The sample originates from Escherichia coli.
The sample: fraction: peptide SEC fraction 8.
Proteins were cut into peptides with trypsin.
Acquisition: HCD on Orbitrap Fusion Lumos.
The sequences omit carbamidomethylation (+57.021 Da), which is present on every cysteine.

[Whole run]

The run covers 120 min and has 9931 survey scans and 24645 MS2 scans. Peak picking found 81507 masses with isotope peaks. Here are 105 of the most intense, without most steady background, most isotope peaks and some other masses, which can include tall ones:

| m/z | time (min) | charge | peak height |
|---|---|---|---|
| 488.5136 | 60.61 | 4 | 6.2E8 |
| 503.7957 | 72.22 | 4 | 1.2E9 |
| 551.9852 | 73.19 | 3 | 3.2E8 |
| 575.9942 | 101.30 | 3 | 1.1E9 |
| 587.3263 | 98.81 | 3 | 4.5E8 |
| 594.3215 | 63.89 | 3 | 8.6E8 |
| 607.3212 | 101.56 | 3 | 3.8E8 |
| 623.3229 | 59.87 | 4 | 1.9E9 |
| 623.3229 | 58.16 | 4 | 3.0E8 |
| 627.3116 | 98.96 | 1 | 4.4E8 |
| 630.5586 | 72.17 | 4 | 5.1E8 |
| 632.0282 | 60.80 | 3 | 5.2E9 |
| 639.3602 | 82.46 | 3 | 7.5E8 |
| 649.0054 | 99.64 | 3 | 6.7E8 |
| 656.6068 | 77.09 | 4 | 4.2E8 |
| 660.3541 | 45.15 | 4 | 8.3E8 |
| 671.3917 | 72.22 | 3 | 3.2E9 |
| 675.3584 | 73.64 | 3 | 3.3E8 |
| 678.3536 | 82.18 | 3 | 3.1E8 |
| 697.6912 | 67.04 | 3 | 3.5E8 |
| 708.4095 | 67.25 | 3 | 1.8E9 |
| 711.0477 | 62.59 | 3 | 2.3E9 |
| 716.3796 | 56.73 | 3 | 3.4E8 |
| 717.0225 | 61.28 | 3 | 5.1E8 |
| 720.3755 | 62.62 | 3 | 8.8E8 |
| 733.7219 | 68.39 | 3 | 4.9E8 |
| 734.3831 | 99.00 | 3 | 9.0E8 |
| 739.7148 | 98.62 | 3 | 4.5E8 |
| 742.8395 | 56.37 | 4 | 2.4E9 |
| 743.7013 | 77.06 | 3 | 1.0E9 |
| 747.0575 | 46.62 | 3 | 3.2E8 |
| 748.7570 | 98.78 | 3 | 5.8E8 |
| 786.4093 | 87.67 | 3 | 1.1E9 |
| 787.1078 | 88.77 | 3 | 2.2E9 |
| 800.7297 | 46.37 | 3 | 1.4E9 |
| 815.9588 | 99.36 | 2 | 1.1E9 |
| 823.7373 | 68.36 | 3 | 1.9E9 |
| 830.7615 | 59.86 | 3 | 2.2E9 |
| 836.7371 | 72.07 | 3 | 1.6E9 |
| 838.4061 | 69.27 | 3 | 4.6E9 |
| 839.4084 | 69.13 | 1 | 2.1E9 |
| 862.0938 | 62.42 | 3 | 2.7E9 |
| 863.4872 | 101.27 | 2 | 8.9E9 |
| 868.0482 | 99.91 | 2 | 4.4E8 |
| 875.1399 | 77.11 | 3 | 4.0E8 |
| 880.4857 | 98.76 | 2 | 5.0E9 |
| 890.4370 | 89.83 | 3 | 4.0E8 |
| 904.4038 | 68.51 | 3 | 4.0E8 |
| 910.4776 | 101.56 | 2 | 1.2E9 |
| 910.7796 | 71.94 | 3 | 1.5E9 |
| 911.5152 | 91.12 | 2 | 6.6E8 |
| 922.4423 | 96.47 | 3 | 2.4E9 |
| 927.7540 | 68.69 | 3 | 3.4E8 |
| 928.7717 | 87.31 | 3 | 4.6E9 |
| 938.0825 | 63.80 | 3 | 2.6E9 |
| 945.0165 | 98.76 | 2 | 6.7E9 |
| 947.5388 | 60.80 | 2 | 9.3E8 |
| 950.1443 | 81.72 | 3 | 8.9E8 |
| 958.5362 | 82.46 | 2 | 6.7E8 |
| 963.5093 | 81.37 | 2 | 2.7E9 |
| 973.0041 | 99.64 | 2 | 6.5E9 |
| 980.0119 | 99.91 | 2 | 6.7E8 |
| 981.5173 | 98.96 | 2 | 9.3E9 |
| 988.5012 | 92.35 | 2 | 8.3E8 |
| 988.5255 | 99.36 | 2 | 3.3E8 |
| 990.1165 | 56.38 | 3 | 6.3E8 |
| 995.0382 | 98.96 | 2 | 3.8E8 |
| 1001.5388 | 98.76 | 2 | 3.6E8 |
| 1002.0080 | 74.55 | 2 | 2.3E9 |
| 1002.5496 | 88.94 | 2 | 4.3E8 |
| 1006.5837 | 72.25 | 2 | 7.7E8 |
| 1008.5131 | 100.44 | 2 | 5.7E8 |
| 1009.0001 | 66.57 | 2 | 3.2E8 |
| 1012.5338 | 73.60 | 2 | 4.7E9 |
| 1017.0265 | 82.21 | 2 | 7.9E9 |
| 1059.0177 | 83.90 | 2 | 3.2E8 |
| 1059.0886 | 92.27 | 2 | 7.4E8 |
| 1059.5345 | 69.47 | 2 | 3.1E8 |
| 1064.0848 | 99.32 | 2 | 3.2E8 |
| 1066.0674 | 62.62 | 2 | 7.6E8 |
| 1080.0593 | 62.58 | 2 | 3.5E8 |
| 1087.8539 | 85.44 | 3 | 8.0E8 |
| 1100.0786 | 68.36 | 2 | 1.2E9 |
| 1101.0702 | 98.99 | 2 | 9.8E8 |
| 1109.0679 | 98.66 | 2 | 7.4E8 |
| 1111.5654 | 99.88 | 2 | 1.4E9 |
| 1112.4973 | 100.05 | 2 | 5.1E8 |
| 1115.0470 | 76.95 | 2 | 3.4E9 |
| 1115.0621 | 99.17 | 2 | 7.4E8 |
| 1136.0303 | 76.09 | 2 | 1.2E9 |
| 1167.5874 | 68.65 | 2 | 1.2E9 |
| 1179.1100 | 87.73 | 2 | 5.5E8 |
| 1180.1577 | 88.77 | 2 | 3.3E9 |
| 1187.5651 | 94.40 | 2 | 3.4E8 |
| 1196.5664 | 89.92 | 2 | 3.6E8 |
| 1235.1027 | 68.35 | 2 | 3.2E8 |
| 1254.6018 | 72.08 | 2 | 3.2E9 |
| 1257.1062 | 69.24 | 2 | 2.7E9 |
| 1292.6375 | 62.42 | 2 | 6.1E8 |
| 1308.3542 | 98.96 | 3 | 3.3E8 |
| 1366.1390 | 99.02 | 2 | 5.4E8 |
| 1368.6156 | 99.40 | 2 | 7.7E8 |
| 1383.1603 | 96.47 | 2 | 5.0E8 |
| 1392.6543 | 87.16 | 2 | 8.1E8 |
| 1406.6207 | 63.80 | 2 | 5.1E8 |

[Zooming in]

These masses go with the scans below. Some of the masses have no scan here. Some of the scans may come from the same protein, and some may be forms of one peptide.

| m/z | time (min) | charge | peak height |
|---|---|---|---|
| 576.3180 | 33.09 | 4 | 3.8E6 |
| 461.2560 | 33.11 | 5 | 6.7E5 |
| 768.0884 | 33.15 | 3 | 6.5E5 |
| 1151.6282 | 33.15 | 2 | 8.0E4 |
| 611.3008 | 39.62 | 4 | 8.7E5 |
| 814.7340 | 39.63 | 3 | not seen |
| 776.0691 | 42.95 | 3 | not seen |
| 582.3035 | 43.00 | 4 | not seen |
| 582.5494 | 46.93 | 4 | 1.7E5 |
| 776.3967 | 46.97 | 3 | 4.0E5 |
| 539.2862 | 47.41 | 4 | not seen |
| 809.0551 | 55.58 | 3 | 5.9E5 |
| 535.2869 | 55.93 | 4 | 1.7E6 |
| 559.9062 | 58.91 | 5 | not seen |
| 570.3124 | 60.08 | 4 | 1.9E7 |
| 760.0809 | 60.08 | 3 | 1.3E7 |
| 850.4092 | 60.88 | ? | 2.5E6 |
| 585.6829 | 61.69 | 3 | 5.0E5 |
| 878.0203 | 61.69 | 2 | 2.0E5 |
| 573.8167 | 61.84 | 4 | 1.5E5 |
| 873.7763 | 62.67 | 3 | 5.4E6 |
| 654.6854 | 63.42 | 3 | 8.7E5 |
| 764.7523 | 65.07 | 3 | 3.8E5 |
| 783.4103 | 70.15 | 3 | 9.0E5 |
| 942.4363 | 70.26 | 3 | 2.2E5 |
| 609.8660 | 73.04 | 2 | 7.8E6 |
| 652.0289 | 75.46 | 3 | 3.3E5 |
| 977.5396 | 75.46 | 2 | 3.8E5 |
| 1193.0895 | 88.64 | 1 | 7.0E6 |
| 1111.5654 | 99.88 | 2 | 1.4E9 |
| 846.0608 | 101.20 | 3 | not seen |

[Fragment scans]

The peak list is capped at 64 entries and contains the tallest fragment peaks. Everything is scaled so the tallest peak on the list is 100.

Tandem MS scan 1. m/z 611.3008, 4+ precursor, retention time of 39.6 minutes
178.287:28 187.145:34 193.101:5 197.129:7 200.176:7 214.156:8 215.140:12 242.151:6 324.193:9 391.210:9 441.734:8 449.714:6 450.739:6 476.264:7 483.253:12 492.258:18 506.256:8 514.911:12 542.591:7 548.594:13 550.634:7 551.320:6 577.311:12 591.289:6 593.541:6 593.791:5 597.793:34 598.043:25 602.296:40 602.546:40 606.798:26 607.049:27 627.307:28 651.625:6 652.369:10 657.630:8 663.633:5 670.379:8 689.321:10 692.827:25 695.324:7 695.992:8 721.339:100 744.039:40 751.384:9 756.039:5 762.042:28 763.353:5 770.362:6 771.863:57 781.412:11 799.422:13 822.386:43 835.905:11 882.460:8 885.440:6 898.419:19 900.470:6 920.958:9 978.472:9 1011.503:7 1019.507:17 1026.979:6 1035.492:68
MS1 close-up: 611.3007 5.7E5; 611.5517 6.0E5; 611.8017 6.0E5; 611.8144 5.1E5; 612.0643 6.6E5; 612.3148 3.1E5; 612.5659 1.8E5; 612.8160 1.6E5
Marked peaks:
770.362  y6
898.419  y8 +GA
449.714  y8++
1011.503  y9 +I
506.256  y9++
627.307  y11++ +NQ
692.827  y12++ +M
721.339  y13++ +G
771.863  y14++ +T
514.911  y14+++
822.386  y15++ +T
548.594  y15+++
663.633  y18+++ +DTE
242.151  b2 +QI
670.379  b6
799.422  b7 +E
900.470  b8 +T
763.353  y14-NH3++
324.193  b3-NH3
551.320  b5-H2O
652.369  b6-H2O
781.412  b7-H2O
882.460  b8-H2O
978.472  b18-NH3++
214.156  a2
606.798  parent-H2O++++
607.049  parent-NH3++++
Assignment: QIVLDTETTGMNQIGAHYEGHK
Est. probability: 0.99
Lower-ranked matches: none in contention
Source protein: DNA polymerase III subunit epsilon (dnaQ, P03007)

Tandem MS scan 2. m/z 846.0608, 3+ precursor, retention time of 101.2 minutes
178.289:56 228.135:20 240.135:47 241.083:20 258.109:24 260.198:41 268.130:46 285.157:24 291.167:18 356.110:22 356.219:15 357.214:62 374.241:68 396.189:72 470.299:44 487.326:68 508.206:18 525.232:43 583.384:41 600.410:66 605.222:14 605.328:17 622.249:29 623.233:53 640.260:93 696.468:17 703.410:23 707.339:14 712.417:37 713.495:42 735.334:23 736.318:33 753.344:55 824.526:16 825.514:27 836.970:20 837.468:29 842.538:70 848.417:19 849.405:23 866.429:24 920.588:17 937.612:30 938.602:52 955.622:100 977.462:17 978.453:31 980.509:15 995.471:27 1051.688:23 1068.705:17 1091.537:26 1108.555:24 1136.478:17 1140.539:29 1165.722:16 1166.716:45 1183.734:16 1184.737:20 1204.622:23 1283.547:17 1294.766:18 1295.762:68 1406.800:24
Marked peaks:
291.167  y3 +SGK
605.328  y6 +NTV
980.509  y9 +DFI
1140.539  y10 +C
1136.478  b10
1283.547  b11 +F
Assignment: IGIDDQDSYEFLCDFINTVSGK
Est. probability: 0.90
Lower-ranked matches: none in contention
Source protein: tRNA-dihydrouridine(20/20a) synthase (dusA, Q8X5V6)

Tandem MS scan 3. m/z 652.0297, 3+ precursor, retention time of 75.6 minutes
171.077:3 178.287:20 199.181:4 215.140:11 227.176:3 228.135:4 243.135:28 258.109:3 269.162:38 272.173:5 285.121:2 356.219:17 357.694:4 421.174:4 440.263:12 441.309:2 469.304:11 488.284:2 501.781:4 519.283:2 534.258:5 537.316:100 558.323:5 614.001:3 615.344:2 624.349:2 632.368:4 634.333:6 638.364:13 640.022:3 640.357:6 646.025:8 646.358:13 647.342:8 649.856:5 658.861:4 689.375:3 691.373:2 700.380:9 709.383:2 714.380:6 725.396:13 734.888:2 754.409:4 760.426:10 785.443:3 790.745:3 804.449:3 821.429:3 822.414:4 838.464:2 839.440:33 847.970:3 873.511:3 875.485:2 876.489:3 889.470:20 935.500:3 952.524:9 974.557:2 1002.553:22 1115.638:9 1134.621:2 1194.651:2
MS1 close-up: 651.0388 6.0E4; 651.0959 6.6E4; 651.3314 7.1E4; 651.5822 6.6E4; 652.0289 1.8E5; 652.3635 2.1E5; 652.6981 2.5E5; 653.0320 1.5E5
Marked peaks:
272.173  y2 +PR
440.263  y4 +PA
537.316  y5 +P
269.162  y5++
638.364  y6 +T
725.396  y7 +S
839.440  y8 +N
952.524  y9 +I
1194.651  y11 +EL
243.135  b2 +LE
356.219  b3 +I
469.304  b4 +I
632.368  b5 +Y
760.426  b6 +Q
889.470  b7 +E
1002.553  b8 +L
1115.638  b9 +I
821.429  y8-H2O
822.414  y8-NH3
935.500  y9-NH3
847.970  y15-NH3++
215.140  a2
441.309  a4
974.557  a8
646.025  parent-H2O+++
646.358  parent-NH3+++
199.181  internal-II-CO
227.176  internal-II
228.135  internal-IN
258.109  internal-QE
421.174  internal-YQE
519.283  internal-EIIY
534.258  internal-IYQE
Assignment: LEIIYQELINSTPPAPR
Est. probability: 0.99
Lower-ranked matches: none in contention
Source protein: Cell division protein ZapE (zapE, P64613)

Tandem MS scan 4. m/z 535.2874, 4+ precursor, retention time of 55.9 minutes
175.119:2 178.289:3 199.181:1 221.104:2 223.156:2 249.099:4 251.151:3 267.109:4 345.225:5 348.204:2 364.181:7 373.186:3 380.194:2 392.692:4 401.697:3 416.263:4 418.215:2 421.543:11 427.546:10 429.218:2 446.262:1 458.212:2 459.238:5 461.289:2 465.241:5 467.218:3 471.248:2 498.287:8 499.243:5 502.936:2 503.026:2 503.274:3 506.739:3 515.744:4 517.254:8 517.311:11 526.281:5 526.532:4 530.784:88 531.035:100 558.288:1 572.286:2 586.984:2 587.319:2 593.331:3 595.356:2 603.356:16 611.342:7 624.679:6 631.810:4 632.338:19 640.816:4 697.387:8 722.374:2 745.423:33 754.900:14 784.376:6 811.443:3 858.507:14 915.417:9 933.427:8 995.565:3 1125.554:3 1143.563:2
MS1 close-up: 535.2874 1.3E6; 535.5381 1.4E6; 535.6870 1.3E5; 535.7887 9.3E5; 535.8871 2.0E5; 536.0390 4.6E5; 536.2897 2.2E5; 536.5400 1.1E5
Marked peaks:
175.119  y1 +R
345.225  y3 +GL
416.263  y4 +A
517.311  y5 +T
632.338  y6 +D
745.423  y7 +I
858.507  y8 +I
995.565  y9 +H
498.287  y9++
603.356  y11++ +PL
697.387  y13++ +GM
754.900  y14++ +D
811.443  y15++ +I
586.984  y16+++ +H
624.679  y17+++ +I
503.026  y18++++ +H
267.109  b2 +EH
380.194  b3 +I
517.254  b4 +H
373.186  b6++ +ID
401.697  b7++ +G
933.427  b8 +M
467.218  b8++
515.744  b9++ +P
1143.563  b10 +L
572.286  b10++
640.816  b11++ +H
427.546  b11+++
465.241  b12+++ +I
502.936  b13+++ +I
249.099  b2-H2O
499.243  b4-H2O
364.181  b6-H2O++
784.376  b7-H2O
392.692  b7-H2O++
915.417  b8-H2O
458.212  b8-H2O++
506.739  b9-H2O++
1125.554  b10-H2O
631.810  b11-H2O++
530.784  parent-H2O++++
531.035  parent-NH3++++
223.156  internal-HI-CO
251.151  internal-HI
348.204  internal-PLH
461.289  internal-PLHI
503.274  y18++++ iso1
587.319  y16+++ iso1
Assignment: EHIHIDGMPLHIIDTAGLR
Est. probability: 0.99
Lower-ranked matches: none in contention
Source protein: tRNA modification GTPase MnmE (mnmE, Q8XB41)

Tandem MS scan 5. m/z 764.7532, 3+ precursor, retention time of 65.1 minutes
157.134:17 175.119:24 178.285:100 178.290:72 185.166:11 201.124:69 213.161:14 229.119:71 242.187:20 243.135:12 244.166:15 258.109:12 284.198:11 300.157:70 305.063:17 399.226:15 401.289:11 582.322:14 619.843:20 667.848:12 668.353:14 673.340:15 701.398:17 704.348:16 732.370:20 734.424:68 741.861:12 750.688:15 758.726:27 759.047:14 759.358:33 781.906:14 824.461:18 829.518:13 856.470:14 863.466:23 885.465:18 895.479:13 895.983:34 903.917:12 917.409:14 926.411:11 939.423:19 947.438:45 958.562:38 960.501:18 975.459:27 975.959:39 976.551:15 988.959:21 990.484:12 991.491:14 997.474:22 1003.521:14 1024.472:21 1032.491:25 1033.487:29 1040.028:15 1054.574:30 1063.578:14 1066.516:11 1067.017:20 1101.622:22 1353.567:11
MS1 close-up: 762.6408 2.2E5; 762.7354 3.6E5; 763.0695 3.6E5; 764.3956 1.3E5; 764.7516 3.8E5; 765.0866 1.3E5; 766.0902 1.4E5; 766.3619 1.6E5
Marked peaks:
175.119  y1 +R
401.289  y3 +LI
829.518  y7
958.562  y8 +E
1101.622  y9 +E[Methyl]
619.843  y10++ +H
856.470  b8
1054.574  b10 +PT
667.848  b12++ +HE[Methyl]
732.370  b13++ +E
781.906  b14++ +V
668.353  b6-H2O
Assignment: GERPFVLGPTHE[Methyl]EVITDLIR
Est. probability: 0.40
Lower-ranked matches: none in contention
Source protein: Proline--tRNA ligase (proS, P16659), if the peptide is right

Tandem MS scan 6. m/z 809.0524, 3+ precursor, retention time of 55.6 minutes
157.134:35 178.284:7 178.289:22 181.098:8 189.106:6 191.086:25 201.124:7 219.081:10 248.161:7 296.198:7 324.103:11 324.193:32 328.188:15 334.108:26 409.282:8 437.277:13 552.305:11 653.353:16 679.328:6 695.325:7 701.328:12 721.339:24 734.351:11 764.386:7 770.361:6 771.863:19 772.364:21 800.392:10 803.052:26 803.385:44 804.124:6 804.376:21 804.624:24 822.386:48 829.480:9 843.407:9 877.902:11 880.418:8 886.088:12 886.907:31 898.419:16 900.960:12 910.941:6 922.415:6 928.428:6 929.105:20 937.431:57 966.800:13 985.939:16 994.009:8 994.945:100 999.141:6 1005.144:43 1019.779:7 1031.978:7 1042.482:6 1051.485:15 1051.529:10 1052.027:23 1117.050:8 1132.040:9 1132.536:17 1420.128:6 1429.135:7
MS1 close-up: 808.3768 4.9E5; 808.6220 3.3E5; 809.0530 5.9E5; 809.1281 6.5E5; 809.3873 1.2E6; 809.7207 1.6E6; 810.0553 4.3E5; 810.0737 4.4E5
Relative to scan 1, this peptide measures about 17.04 Da lighter. Recurring here: that scan's y6, y8, y13++, y14++ and y15++. Shifted by that mass: scan 1's b6 to 653.353.
Marked peaks:
770.361  y6
898.419  y8 +GA
721.339  y13++
771.863  y14++ +T
822.386  y15++ +T
886.907  y16++ +E
937.431  y17++ +T
994.945  y18++ +D
1051.485  y19++ +L
701.328  y19+++
734.351  y20+++ +V
324.193  b3 +[Gln->pyro-Glu]-QIV
437.277  b4 +L
552.305  b5 +D
653.353  b6 +T
877.902  y16-H2O++
928.428  y17-H2O++
985.939  y18-H2O++
1042.482  y19-H2O++
764.386  b7-H2O
296.198  a3
409.282  a4
803.052  parent-H2O+++
803.385  parent-NH3+++
328.188  internal-VLD
772.364  y14++ iso1
Assignment: [Gln->pyro-Glu]-QIVLDTETTGMNQIGAHYEGHK
Est. probability: 0.90
Lower-ranked matches: none in contention
Source protein: DNA polymerase III subunit epsilon (dnaQ, P03007)

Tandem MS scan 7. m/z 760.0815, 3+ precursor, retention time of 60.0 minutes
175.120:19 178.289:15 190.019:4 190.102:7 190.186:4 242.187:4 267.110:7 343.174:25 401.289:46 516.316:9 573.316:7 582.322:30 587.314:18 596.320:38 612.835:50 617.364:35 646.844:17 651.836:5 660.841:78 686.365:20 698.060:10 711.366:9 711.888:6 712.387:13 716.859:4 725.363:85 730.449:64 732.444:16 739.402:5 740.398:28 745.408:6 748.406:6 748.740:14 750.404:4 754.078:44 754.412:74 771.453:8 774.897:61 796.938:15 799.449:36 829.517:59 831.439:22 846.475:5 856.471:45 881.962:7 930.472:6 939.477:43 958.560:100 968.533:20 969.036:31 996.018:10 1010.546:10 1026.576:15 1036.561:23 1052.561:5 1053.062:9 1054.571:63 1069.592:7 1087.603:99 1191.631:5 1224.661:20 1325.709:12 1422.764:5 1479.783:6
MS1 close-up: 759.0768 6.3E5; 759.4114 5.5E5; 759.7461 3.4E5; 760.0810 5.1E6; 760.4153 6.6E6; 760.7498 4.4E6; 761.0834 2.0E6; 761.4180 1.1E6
Marked peaks:
175.120  y1 +R
401.289  y3 +LI
516.316  y4 +D
617.364  y5 +T
730.449  y6 +I
829.517  y7 +V
958.560  y8 +E
1087.603  y9 +E
1224.661  y10 +H
612.835  y10++
1325.709  y11 +T
1422.764  y12 +P
711.888  y12++
1479.783  y13 +G
740.398  y13++
796.938  y14++ +L
846.475  y15++ +V
968.533  y17++ +PF
698.060  y18+++ +R
343.174  b3 +GER
686.365  b6 +PFV
799.449  b7 +L
856.471  b8 +G
1054.571  b10 +PT
1191.631  b11 +H
596.320  b11++
660.841  b12++ +E
725.363  b13++ +E
774.897  b14++ +V
831.439  b15++ +I
881.962  b16++ +T
939.477  b17++ +D
996.018  b18++ +L
1052.561  b19++ +I
1069.592  y9-H2O
1036.561  b10-H2O
587.314  b11-H2O++
651.836  b12-H2O++
930.472  b17-H2O++
771.453  a7
1026.576  a10
754.078  parent-H2O+++
754.412  parent-NH3+++
267.110  internal-HE
969.036  y17++ iso1
1053.062  b19++ iso1
Assignment: GERPFVLGPTHEEVITDLIR
Est. probability: 0.99
Lower-ranked matches: none in contention
Source protein: Proline--tRNA ligase (proS, P16659)

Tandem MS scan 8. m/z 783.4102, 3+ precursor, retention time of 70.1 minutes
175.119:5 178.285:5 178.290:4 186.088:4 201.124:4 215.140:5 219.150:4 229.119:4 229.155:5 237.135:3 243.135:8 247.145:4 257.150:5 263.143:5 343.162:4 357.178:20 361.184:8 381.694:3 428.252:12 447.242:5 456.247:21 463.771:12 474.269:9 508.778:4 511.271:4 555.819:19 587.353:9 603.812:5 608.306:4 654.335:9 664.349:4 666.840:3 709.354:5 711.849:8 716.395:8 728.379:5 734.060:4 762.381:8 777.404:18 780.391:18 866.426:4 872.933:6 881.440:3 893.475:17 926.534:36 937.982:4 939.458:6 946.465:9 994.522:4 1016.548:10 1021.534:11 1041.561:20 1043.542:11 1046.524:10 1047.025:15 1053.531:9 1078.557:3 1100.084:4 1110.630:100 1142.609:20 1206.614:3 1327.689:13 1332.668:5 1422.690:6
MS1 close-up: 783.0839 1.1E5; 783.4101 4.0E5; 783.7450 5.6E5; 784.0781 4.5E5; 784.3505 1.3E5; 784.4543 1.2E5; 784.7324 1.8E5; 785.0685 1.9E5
Marked peaks:
175.119  y1 +R
361.184  y3 +AD
474.269  y4 +I
587.353  y5 +I
716.395  y6 +E
926.534  y8 +PL
463.771  y8++
1041.561  y9 +D
1142.609  y10 +T
1327.689  y12 +GQ
664.349  y12++
728.379  y13++ +Q
237.135  b2 +VH
608.306  b5 +EEL
709.354  b6 +T
780.391  b7 +A
893.475  b8 +L
447.242  b8++
1021.534  b9 +Q
511.271  b9++
1078.557  b10 +G
1206.614  b11 +Q
603.812  b11++
654.335  b12++ +T
1422.690  b13 +D
711.849  b13++
881.440  b16++ +PLE
937.982  b17++ +I
994.522  b18++ +I
762.381  b7-H2O
381.694  b7-H2O++
872.933  b16-NH3++
777.404  parent-H2O+++
186.088  internal-QG
215.140  internal-LT
243.135  internal-EL
Assignment: VHEELTALQGQTDPLEIIADR
Est. probability: 0.99
Lower-ranked matches: none in contention
Source protein: Cell division protein ZapE (zapE, P64613)

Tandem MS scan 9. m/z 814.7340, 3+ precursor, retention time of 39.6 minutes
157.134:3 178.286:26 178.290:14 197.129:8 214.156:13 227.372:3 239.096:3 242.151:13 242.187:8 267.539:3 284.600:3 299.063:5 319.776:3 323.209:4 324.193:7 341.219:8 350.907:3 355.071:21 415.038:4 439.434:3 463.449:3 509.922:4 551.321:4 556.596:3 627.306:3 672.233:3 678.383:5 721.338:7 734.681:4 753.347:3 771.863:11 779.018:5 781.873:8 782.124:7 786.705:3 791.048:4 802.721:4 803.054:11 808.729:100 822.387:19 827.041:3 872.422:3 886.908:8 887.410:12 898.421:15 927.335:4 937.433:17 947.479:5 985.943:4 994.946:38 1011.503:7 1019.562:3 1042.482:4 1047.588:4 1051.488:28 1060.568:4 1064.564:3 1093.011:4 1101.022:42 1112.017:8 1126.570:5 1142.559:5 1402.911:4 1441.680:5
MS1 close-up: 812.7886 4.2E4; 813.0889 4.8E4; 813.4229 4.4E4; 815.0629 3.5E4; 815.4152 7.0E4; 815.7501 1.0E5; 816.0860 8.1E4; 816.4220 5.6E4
Same neutral mass as scan 1, at another charge and at about the same time. The peaks in common include scan 1's b2, y8, y9, y11++, y13++, y14++ and y15++.
Marked peaks:
898.421  y8
1011.503  y9 +I
627.306  y11++ +NQ
1441.680  y13 +GM
721.338  y13++
771.863  y14++ +T
822.387  y15++ +T
886.908  y16++ +E
937.433  y17++ +T
994.946  y18++ +D
1101.022  y20++ +VL
242.151  b2 +QI
341.219  b3 +V
985.943  y18-H2O++
323.209  b3-H2O
324.193  b3-NH3
551.321  b5-H2O
214.156  a2
808.729  parent-H2O+++
887.410  y16++ iso1
Assignment: QIVLDTETTGMNQIGAHYEGHK
Est. probability: 0.99
Lower-ranked matches: none in contention
Source protein: DNA polymerase III subunit epsilon (dnaQ, P03007)

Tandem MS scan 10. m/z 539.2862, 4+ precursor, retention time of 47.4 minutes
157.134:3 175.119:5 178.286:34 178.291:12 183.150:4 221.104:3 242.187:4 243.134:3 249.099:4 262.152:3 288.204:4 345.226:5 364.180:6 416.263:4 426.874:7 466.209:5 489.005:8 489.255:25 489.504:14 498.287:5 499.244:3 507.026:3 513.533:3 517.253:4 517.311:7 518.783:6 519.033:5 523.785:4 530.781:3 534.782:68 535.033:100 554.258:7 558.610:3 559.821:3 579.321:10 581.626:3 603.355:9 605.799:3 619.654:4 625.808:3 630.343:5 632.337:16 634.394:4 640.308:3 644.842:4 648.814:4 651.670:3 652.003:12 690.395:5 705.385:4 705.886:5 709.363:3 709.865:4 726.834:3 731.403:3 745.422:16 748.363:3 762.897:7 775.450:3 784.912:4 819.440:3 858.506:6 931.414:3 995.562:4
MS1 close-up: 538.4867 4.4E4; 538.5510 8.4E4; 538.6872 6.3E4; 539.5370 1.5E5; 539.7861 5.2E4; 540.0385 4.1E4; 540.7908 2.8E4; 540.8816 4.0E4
Against scan 4, this peptide measures about 16.00 Da heavier. The peaks in common include scan 4's y4, y5, y6, y7, y8, y9, y9++ and y11++. Shifted by that mass, divided by the ion's charge: that scan's b11++ to 648.814, y13++ to 705.385, y14++ to 762.897, y15++ to 819.440, y18++++ to 507.026.
Marked peaks:
175.119  y1 +R
288.204  y2 +L
345.226  y3 +G
416.263  y4 +A
517.311  y5 +T
632.337  y6 +D
745.422  y7 +I
858.506  y8 +I
995.562  y9 +H
498.287  y9++
603.355  y11++ +PL
705.385  y13++ +GM[Oxidation]
762.897  y14++ +D
819.440  y15++ +I
507.026  y18++++ +HIH
517.253  b4
630.343  b5 +I
648.814  b11++
249.099  b2-H2O
499.244  b4-H2O
364.180  b6-H2O++
931.414  b8-H2O
466.209  b8-H2O++
489.255  a4
534.782  parent-H2O++++
535.033  parent-NH3++++
705.886  y13++ iso1
Assignment: EHIHIDGM[Oxidation]PLHIIDTAGLR
Est. probability: 0.99
Lower-ranked matches: none in contention
Source protein: tRNA modification GTPase MnmE (mnmE, Q8XB41)

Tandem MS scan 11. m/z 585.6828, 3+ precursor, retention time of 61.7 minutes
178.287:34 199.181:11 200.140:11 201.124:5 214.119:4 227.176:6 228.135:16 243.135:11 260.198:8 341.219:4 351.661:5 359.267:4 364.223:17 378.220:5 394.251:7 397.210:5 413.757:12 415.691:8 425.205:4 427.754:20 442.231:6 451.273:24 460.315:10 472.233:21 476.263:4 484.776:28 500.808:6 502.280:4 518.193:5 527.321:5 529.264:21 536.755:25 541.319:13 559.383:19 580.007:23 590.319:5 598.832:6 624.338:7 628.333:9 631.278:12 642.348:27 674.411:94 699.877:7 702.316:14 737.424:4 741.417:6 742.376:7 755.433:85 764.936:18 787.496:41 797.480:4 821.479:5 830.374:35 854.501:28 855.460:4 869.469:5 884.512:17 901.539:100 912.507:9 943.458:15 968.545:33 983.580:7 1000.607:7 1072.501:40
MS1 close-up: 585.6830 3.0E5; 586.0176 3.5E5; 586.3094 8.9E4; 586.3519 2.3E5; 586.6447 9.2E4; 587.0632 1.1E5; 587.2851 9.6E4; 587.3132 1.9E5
Marked peaks:
260.198  y2 +IK
359.267  y3 +V
460.315  y4 +T
559.383  y5 +V
674.411  y6 +D
787.496  y7 +I
394.251  y7++
901.539  y8 +N
451.273  y8++
1000.607  y9 +V
500.808  y9++
764.936  y14++
821.479  y15++ +L
227.176  b2 +LL
527.321  b5 +KDG
642.348  b6 +D
755.433  b7 +I
378.220  b7++
854.501  b8 +V
427.754  b8++
968.545  b9 +N
484.776  b9++
541.319  b10++ +I
598.832  b11++ +D
884.512  y8-NH3
983.580  y9-NH3
624.338  b6-H2O
737.424  b7-H2O
476.263  b9-NH3++
590.319  b11-NH3++
199.181  a2
580.007  parent-NH3+++
200.140  internal-NI-CO
201.124  internal-VT
214.119  internal-VN
228.135  internal-NI
442.231  internal-DIVN
Assignment: LLKDGDIVNIDVTVIK
Est. probability: 0.99
Lower-ranked matches: none in contention
Source protein: Methionine aminopeptidase (map, P0AE20)

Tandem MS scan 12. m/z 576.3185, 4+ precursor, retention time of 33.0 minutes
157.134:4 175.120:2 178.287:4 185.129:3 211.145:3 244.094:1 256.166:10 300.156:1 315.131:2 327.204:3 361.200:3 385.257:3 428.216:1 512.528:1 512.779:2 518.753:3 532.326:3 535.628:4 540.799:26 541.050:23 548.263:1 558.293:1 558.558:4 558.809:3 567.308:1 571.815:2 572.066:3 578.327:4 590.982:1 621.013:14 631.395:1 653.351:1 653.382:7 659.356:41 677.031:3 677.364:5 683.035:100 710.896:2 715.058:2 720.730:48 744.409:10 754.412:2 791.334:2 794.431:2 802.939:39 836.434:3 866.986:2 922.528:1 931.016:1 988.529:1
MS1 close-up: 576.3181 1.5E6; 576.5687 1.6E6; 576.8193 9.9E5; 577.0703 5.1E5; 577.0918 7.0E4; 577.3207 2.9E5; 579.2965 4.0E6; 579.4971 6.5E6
Marked peaks:
175.120  y1 +R
385.257  y3 +PL
532.326  y4 +F
631.395  y5 +V
922.528  y8 +PGH
653.382  y11++ +LNR
710.896  y12++ +D
754.412  y13++ +S
802.939  y14++ +P
535.628  y14+++
866.986  y15++ +K
578.327  y15+++
931.016  y17++ +GA
621.013  y17+++
988.529  y18++ +D
659.356  y18+++
683.035  y19+++ +A
512.528  y19++++
720.730  y20+++ +I
540.799  y20++++
744.409  y21+++ +A
558.558  y21++++
256.166  b3 +AAI
327.204  b4 +A
836.434  b17++
590.982  b18+++ +V
794.431  y14-NH3++
571.815  parent-H2O++++
572.066  parent-NH3++++
157.134  internal-AI-CO
185.129  internal-AI
211.145  internal-PL
244.094  internal-ADG
300.156  internal-IAD
315.131  internal-ADGA
428.216  internal-KPSD
512.779  y19++++ iso1
541.050  y20++++ iso1
558.809  y21++++ iso1
Assignment: AAIADGAKPSDLNRPGHVFPLR
Est. probability: 0.99
Lower-ranked matches: none in contention
Source protein: 3,4-dihydroxy-2-butanone 4-phosphate synthase (ribB, P0A7J1)

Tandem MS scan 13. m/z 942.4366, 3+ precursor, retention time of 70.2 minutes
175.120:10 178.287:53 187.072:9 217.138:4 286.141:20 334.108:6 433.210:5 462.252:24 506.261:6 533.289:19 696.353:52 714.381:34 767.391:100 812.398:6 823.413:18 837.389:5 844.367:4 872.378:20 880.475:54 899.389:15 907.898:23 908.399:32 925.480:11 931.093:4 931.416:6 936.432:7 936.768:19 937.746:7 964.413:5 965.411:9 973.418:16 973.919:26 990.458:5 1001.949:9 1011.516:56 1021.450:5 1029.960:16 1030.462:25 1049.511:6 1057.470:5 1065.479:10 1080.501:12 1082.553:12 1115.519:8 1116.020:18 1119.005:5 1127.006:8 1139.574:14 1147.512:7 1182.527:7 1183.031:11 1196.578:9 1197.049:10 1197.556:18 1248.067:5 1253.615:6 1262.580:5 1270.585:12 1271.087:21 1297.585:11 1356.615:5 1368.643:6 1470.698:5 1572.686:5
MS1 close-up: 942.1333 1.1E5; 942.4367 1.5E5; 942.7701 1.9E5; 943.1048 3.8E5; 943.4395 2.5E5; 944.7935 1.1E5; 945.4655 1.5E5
Marked peaks:
175.120  y1 +R
462.252  y4 +GMV
533.289  y5 +A
696.353  y6 +Y
767.391  y7 +A
880.475  y8 +I
1011.516  y9 +M
506.261  y9++
1082.553  y10 +A
1139.574  y11 +G
1253.615  y12 +N
1368.643  y13 +D
1001.949  y18++
1115.519  y20++ +AR
1197.049  y21++ +Y
1270.585  y22++ +F
187.072  b2 +GE
286.141  b3 +V
433.210  b4 +F
823.413  b7 +YAR
1049.511  b9 +PE
1196.578  b10 +F
1356.615  b11 +C
1572.686  b13 +TD
872.378  b15++ +NG
907.898  b16++ +A
973.418  b17++ +M
1029.960  b18++ +I
1065.479  b19++ +A
1182.527  b21++ +YA
899.389  b16-NH3++
964.413  b17-H2O++
1021.450  b18-NH3++
936.432  parent-H2O+++
936.768  parent-NH3+++
908.399  b16++ iso1
973.919  b17++ iso1
1030.462  b18++ iso1
1116.020  y20++ iso1
1183.031  b21++ iso1
1197.556  y21++ iso1
1271.087  y22++ iso1
Assignment: GEVFYARPEFCTDNGAMIAYAGMVR
Est. probability: 0.99
Lower-ranked matches: none in contention
Source protein: tRNA N6-adenosine threonylcarbamoyltransferase (tsaD, Q8XBK3)

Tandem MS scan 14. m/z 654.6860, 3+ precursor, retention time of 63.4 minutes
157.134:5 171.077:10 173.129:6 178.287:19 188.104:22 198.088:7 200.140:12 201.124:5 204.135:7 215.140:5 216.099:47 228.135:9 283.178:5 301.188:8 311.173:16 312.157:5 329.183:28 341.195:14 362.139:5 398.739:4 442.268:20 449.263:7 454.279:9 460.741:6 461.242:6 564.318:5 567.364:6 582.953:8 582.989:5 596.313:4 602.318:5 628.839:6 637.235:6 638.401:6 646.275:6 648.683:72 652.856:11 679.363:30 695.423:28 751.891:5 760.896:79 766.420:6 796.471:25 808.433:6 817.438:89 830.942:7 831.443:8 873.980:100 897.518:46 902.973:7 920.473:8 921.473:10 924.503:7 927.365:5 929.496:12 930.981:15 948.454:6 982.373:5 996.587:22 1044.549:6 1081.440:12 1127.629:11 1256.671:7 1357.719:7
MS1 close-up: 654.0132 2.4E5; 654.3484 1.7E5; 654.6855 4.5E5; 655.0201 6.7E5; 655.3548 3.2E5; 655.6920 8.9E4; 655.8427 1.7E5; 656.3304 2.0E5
Marked peaks:
204.135  y2 +GK
341.195  y3 +H
454.279  y4 +I
567.364  y5 +I
638.401  y6 +A
695.423  y7 +G
796.471  y8 +T
398.739  y8++
897.518  y9 +T
449.263  y9++
996.587  y10 +V
1127.629  y11 +M
564.318  y11++
1256.671  y12 +E
628.839  y12++
1357.719  y13 +T
679.363  y13++
760.896  y14++ +Y
817.438  y15++ +L
873.980  y16++ +L
582.989  y16+++
924.503  y17++ +T
216.099  b2 +NT
329.183  b3 +L
442.268  b4 +L
751.891  y14-H2O++
808.433  y15-H2O++
198.088  b2-H2O
311.173  b3-H2O
312.157  b3-NH3
948.454  b8-H2O
188.104  a2
301.188  a3
648.683  parent-H2O+++
173.129  internal-VT-CO
201.124  internal-VT
215.140  internal-TL
362.139  internal-TEM
Assignment: NTLLYTEMVTTGAIIHGK
Est. probability: 0.99
Lower-ranked matches: none in contention
Source protein: tRNA-dihydrouridine(20/20a) synthase (dusA, Q8X5V6)

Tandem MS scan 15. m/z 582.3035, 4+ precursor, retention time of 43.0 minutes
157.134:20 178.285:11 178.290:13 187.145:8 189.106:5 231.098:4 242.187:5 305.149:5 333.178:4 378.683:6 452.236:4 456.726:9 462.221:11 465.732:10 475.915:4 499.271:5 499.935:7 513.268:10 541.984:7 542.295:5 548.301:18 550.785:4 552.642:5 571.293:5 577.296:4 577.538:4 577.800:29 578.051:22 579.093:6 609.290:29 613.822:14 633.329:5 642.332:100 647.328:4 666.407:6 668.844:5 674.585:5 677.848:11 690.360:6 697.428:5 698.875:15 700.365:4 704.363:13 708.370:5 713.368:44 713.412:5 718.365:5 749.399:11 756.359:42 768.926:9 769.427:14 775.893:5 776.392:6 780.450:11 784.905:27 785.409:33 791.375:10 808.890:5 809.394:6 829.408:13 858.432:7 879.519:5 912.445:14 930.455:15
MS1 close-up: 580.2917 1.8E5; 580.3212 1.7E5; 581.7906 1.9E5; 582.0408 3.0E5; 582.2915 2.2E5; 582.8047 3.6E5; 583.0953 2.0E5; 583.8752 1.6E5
Marked peaks:
666.407  y6
780.450  y7 +N
879.519  y8 +V
548.301  y10++ +SE
613.822  y11++ +M
642.332  y12++ +G
698.875  y13++ +L
749.399  y14++ +T
499.935  y14+++
633.329  y18+++
542.295  b5
700.365  b7 +TG
829.408  b8 +E
930.455  b9 +T
465.732  b9++
550.785  b11++ +LG
690.360  y13-NH3++
912.445  b9-H2O
456.726  b9-H2O++
513.268  b10-H2O++
577.800  parent-H2O++++
578.051  parent-NH3++++
231.098  internal-ET
Assignment: NKADITGETLGMSEVNGHALIR
Est. probability: 0.99
Lower-ranked matches: none in contention
Source protein: tRNA modification GTPase MnmE (mnmE, Q8XB41)

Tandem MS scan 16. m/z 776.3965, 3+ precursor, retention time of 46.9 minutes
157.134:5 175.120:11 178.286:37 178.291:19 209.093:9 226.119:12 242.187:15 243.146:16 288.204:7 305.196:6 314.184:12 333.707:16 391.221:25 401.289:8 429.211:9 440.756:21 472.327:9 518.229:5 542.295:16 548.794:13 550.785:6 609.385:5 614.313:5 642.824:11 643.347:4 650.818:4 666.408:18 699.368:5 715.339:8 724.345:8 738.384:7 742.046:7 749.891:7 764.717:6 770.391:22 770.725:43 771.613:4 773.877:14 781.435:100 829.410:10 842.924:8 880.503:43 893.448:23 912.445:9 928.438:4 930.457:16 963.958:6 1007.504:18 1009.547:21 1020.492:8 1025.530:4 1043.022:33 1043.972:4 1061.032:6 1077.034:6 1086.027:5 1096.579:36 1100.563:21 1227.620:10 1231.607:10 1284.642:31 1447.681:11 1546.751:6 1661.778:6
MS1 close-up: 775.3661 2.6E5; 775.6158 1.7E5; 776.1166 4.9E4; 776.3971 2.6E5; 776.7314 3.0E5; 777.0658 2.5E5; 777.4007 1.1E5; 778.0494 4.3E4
Compared with scan 15, this peptide measures about 0.98 Da heavier. The peaks in common include scan 15's b5, b8, b9, b11++ and y6. Shifted by that mass, divided by the ion's charge: scan 15's y7 to 781.435, y8 to 880.503, y10++ to 548.794, y11++ to 614.313, y12++ to 642.824.
Marked peaks:
175.120  y1 +R
288.204  y2 +I
401.289  y3 +L
472.327  y4 +A
609.385  y5 +H
305.196  y5++
666.408  y6 +G
333.707  y6++
781.435  y7 +N[Deamidated]
391.221  y7++
880.503  y8 +V
440.756  y8++
1009.547  y9 +E
1096.579  y10 +S
548.794  y10++
1227.620  y11 +M
614.313  y11++
1284.642  y12 +G
642.824  y12++
699.368  y13++ +L
749.891  y14++ +T
842.924  y16++ +GE
893.448  y17++ +T
1007.504  y19++ +DI
1043.022  y20++ +A
738.384  y21+++ +K
243.146  b2 +NK
314.184  b3 +A
429.211  b4 +D
542.295  b5 +I
643.347  b6 +T
829.410  b8 +GE
930.457  b9 +T
1100.563  b11 +LG
550.785  b11++
1231.607  b12 +M
1447.681  b14 +SE
724.345  b14++
1546.751  b15 +V
773.877  b15++
1661.778  b16 +N[Deamidated]
928.438  b18++ +GH
963.958  b19++ +A
1020.492  b20++ +L
1077.034  b21++ +I
226.119  b2-NH3
912.445  b9-H2O
1025.530  b10-H2O
650.818  b13-H2O++
715.339  b14-H2O++
770.391  parent-H2O+++
770.725  parent-NH3+++
Assignment: NKADITGETLGMSEVN[Deamidated]GHALIR
Est. probability: 0.99
Lower-ranked matches: none in contention
Source protein: tRNA modification GTPase MnmE (mnmE, Q8XB41)

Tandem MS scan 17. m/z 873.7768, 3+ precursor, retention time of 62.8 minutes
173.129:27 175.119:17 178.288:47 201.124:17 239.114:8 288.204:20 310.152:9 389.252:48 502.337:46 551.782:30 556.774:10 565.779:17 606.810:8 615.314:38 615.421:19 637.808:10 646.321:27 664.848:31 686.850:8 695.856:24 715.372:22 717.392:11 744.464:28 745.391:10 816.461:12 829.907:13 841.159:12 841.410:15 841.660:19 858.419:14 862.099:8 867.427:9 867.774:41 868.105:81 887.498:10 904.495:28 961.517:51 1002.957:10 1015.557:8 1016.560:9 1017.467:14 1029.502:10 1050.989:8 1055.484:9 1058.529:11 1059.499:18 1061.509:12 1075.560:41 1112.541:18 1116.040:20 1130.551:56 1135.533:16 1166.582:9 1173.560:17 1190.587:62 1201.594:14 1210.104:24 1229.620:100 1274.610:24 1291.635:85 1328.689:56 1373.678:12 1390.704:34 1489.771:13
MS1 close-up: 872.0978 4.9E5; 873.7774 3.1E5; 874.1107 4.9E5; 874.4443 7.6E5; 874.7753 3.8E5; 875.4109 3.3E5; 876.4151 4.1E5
Marked peaks:
175.119  y1 +R
288.204  y2 +L
389.252  y3 +T
502.337  y4 +L
615.421  y5 +I
744.464  y6 +E
904.495  y7 +C
961.517  y8 +G
1075.560  y9 +N
1190.587  y10 +D
1291.635  y11 +T
646.321  y11++
1390.704  y12 +V
695.856  y12++
1489.771  y13 +V
745.391  y13++
1210.104  y21++
201.124  b2 +SL
1017.467  b9
1130.551  b10 +I
565.779  b10++
1229.620  b11 +V
615.314  b11++
1328.689  b12 +V
664.848  b12++
715.372  b13++ +T
829.907  b15++ +DN
858.419  b16++ +G
1002.957  b18++ +CE
1059.499  b19++ +I
1116.040  b20++ +L
1058.529  y9-NH3
1173.560  y10-NH3
1274.610  y11-NH3
637.808  y11-NH3++
1373.678  y12-NH3
686.850  y12-H2O++
1201.594  y21-NH3++
1112.541  b10-H2O
556.774  b10-H2O++
1050.989  b19-NH3++
173.129  a2
867.774  parent-H2O+++
868.105  parent-NH3+++
239.114  internal-HT
Assignment: SLSAQYEHTIVVTDNGCEILTLR
Est. probability: 0.99
Lower-ranked matches: none in contention
Source protein: Methionine aminopeptidase (map, P0AE20)

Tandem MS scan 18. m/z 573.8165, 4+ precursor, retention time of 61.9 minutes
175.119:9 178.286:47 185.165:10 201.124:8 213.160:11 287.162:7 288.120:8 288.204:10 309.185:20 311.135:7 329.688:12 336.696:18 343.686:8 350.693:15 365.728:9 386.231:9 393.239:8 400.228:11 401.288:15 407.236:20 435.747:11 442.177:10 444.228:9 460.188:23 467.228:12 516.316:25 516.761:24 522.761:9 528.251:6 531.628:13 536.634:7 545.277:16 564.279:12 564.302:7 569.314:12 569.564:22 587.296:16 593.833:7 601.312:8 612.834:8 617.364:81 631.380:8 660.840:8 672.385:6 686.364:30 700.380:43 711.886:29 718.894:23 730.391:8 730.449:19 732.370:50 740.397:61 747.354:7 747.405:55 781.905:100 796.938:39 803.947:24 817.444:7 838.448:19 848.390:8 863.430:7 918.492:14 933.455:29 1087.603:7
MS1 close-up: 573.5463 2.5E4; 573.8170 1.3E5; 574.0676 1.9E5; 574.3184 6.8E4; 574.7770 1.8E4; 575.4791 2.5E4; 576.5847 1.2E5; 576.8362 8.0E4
Compared with scan 7, the neutral mass is about 14.01 Da heavier. Recurring here: that scan's y4, y5, y6, y9, y10++, y12++, y13++ and y14++. Shifted by that mass, divided by the ion's charge: scan 7's b6 to 700.380, b13++ to 732.370, b14++ to 781.905, b15++ to 838.448.
Marked peaks:
175.119  y1 +R
288.204  y2 +I
401.288  y3 +L
516.316  y4 +D
617.364  y5 +T
309.185  y5++
730.449  y6 +I
365.728  y6++
1087.603  y9 +EEV
612.834  y10++ +H
711.886  y12++ +PT
740.397  y13++ +G
796.938  y14++ +L
531.628  y14+++
601.312  b5
700.380  b6 +V
350.693  b6++
407.236  b7++ +L
435.747  b8++ +G
732.370  b13++
781.905  b14++ +V
838.448  b15++ +I
672.385  a6
569.314  parent-H2O++++
569.564  parent-NH3++++
185.165  internal-VL-CO
213.160  internal-VL
Assignment: GE[Methyl]RPFVLGPTHEEVITDLIR
Est. probability: 0.55
Lower-ranked matches: GER[Methyl]PFVLGPTHEEVITDLIR - 0.30
Source protein: Proline--tRNA ligase (proS, P16659)

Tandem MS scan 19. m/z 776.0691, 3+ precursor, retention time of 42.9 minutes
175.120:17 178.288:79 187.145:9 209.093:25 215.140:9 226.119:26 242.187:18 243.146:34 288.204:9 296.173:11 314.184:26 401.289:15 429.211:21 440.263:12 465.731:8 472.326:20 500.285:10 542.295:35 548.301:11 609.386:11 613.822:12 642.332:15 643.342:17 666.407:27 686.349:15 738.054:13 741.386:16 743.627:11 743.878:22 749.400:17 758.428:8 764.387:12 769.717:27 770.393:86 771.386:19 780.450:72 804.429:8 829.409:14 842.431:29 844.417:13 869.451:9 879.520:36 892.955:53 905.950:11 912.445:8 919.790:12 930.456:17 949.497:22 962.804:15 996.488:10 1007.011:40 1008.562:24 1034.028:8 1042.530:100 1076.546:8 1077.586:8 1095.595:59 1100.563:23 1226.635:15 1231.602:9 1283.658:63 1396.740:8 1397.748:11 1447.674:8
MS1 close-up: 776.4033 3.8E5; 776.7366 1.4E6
The same neutral mass as scan 15, at another charge and at about the same time. The peaks in common include that scan's b9++, y6, y7, y8, y10++, y11++, y12++ and y14++.
Marked peaks:
175.120  y1 +R
288.204  y2 +I
401.289  y3 +L
472.326  y4 +A
609.386  y5 +H
666.407  y6 +G
780.450  y7 +N
879.520  y8 +V
440.263  y8++
1008.562  y9 +E
1095.595  y10 +S
548.301  y10++
1226.635  y11 +M
613.822  y11++
1283.658  y12 +G
642.332  y12++
1396.740  y13 +L
749.400  y14++ +T
842.431  y16++ +GE
892.955  y17++ +T
949.497  y18++ +I
1007.011  y19++ +D
1042.530  y20++ +A
738.054  y21+++ +K
243.146  b2 +NK
314.184  b3 +A
429.211  b4 +D
542.295  b5 +I
643.342  b6 +T
829.409  b8 +GE
930.456  b9 +T
465.731  b9++
1100.563  b11 +LG
1231.602  b12 +M
1447.674  b14 +SE
1076.546  b21++
1077.586  y10-H2O
226.119  b2-NH3
296.173  b3-H2O
912.445  b9-H2O
770.393  parent-NH3+++
187.145  internal-IT-CO
215.140  internal-IT
1397.748  y13 iso1
Assignment: NKADITGETLGMSEVNGHALIR
Est. probability: 0.99
Lower-ranked matches: none in contention
Source protein: tRNA modification GTPase MnmE (mnmE, Q8XB41)

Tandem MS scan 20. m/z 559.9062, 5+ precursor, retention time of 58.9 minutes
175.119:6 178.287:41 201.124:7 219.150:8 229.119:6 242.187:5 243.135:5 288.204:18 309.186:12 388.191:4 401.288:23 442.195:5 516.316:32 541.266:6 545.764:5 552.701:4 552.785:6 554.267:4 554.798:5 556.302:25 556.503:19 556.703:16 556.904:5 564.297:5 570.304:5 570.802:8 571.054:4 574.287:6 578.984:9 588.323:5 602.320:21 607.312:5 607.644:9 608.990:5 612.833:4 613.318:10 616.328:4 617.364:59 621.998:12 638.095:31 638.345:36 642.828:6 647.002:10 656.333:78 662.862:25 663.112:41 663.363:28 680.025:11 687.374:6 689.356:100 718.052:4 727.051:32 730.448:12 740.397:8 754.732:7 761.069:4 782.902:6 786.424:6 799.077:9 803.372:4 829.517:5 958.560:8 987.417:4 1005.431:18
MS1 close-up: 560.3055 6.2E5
Against scan 7, the neutral mass is about 517.27 Da heavier. Shared peaks include scan 7's y3, y4, y5, y6, y7, y8, y10++ and y13++.
Marked peaks:
175.119  y1 +R
288.204  y2 +I
401.288  y3 +L
516.316  y4 +D
617.364  y5 +T
309.186  y5++
730.448  y6 +I
829.517  y7 +V
958.560  y8 +E
612.833  y10++ +HE
663.363  y11++ +T
740.397  y13++ +GP
552.785  b9++
602.320  b10++ +V
687.374  b12++ +LG
786.424  b14++ +PT
570.304  b15+++ +H
613.318  b16+++ +E
656.333  b17+++ +E
689.356  b18+++ +V
727.051  b19+++ +I
799.077  b21+++ +TD
219.150  a2
556.302  parent-H2O^5
556.503  parent-NH3^5
201.124  internal-EV-CO
229.119  internal-EV
556.703  parent-NH3^5 iso1
556.904  parent-NH3^5 iso2
Assignment: FVDRGERPFVLGPTHEEVITDLIR
Est. probability: 0.99
Lower-ranked matches: none in contention
Source protein: Proline--tRNA ligase (proS, P16659)

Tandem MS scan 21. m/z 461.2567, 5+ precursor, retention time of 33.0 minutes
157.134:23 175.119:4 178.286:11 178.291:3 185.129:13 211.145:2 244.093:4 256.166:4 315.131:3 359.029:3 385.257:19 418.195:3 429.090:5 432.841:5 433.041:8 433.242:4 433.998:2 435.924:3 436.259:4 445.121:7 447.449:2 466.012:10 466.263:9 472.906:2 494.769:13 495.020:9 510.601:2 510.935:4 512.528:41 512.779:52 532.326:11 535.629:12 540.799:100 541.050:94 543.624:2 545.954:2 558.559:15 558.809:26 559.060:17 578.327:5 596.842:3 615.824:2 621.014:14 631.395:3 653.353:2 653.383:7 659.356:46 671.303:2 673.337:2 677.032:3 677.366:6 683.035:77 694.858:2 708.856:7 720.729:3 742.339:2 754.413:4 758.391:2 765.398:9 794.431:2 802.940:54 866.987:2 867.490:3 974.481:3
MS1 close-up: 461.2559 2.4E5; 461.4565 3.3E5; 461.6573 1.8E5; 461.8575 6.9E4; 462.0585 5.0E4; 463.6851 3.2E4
Same neutral mass as scan 12, in a different charge state and at about the same time. The peaks in common include that scan's y14++, y14+++, y15++, y15+++, y17+++, y18+++, y19+++ and y20+++.
Marked peaks:
175.119  y1 +R
385.257  y3 +PL
532.326  y4 +F
631.395  y5 +V
596.842  y10++
653.383  y11++ +L
435.924  y11+++
754.413  y13++ +SD
802.940  y14++ +P
535.629  y14+++
866.987  y15++ +K
578.327  y15+++
621.014  y17+++ +GA
659.356  y18+++ +D
683.035  y19+++ +A
720.729  y20+++ +I
432.841  y20^5
256.166  b3 +AAI
794.431  y14-NH3++
244.093  internal-ADG
315.131  internal-ADGA
433.041  y20^5 iso1
433.242  y20^5 iso2
436.259  y11+++ iso1
867.490  y15++ iso1
Assignment: AAIADGAKPSDLNRPGHVFPLR
Est. probability: 0.99
Lower-ranked matches: none in contention
Source protein: 3,4-dihydroxy-2-butanone 4-phosphate synthase (ribB, P0A7J1)

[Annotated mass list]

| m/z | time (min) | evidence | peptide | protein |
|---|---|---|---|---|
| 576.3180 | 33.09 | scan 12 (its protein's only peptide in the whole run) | AAIADGAKPSDLNRPGHVFPLR | ribB (rests on one peptide) |
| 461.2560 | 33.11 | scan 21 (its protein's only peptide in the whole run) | AAIADGAKPSDLNRPGHVFPLR | ribB (rests on one peptide) |
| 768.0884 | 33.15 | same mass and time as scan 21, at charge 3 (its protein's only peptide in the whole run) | AAIADGAKPSDLNRPGHVFPLR | ribB (rests on one peptide) |
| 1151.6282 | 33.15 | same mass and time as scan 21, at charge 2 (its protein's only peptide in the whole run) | AAIADGAKPSDLNRPGHVFPLR | ribB (rests on one peptide) |
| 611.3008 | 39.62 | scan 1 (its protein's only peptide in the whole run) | QIVLDTETTGMNQIGAHYEGHK | dnaQ (rests on one peptide) |
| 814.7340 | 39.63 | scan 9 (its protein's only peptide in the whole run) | QIVLDTETTGMNQIGAHYEGHK | dnaQ (rests on one peptide) |
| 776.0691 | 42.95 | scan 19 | NKADITGETLGMSEVNGHALIR | mnmE |
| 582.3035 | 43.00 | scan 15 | NKADITGETLGMSEVNGHALIR | mnmE |
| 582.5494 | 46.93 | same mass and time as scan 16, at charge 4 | NKADITGETLGMSEVN[Deamidated]GHALIR | mnmE |
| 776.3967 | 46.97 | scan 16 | NKADITGETLGMSEVN[Deamidated]GHALIR | mnmE |
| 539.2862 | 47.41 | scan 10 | EHIHIDGM[Oxidation]PLHIIDTAGLR | mnmE |
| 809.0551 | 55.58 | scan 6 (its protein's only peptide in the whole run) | [Gln->pyro-Glu]-QIVLDTETTGMNQIGAHYEGHK | dnaQ (rests on one peptide) |
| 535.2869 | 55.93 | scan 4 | EHIHIDGMPLHIIDTAGLR | mnmE |
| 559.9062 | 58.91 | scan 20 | FVDRGERPFVLGPTHEEVITDLIR | proS |
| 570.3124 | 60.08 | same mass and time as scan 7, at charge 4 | GERPFVLGPTHEEVITDLIR | proS |
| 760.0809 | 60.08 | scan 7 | GERPFVLGPTHEEVITDLIR | proS |
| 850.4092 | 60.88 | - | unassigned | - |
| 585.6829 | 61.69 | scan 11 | LLKDGDIVNIDVTVIK | map |
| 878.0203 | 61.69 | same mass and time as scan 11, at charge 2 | LLKDGDIVNIDVTVIK | map |
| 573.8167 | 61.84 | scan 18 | GE[Methyl]RPFVLGPTHEEVITDLIR (site uncertain) | proS |
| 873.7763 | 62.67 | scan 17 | SLSAQYEHTIVVTDNGCEILTLR | map |
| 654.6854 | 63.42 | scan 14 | NTLLYTEMVTTGAIIHGK | dusA |
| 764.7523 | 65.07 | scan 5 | GERPFVLGPTHE[Methyl]EVITDLIR (only a guess) | proS, if the peptide is right |
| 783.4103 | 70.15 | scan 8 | VHEELTALQGQTDPLEIIADR | zapE |
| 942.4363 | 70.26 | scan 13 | GEVFYARPEFCTDNGAMIAYAGMVR | tsaD |
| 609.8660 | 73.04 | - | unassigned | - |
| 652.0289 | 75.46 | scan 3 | LEIIYQELINSTPPAPR | zapE |
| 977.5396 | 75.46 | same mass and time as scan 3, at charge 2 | LEIIYQELINSTPPAPR | zapE |
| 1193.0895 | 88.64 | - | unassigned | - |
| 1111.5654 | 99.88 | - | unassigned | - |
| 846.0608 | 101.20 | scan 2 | IGIDDQDSYEFLCDFINTVSGK | dusA |

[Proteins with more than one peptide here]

- Scans 2 and 14: 2 peptides of tRNA-dihydrouridine(20/20a) synthase (dusA, Q8X5V6). These scans cover residues 51-68 and 156-177 of its 345 residues.
- Scans 3 and 8: 2 peptides of Cell division protein ZapE (zapE, P64613). These scans cover residues 32-48 and 112-132 of its 375 residues.
- Scans 4, 10, 15, 16 and 19: 2 peptides of tRNA modification GTPase MnmE (mnmE, Q8XB41). These scans cover residues 257-275 and 335-356 of its 454 residues.
- Scans 7, 18 and 20: 2 peptides of Proline--tRNA ligase (proS, P16659). These scans cover residues 96-119 of its 572 residues. Scan 5 may belong here too.
- Scans 11 and 17: 2 peptides of Methionine aminopeptidase (map, P0AE20). These scans cover residues 87-102 and 229-251 of its 264 residues.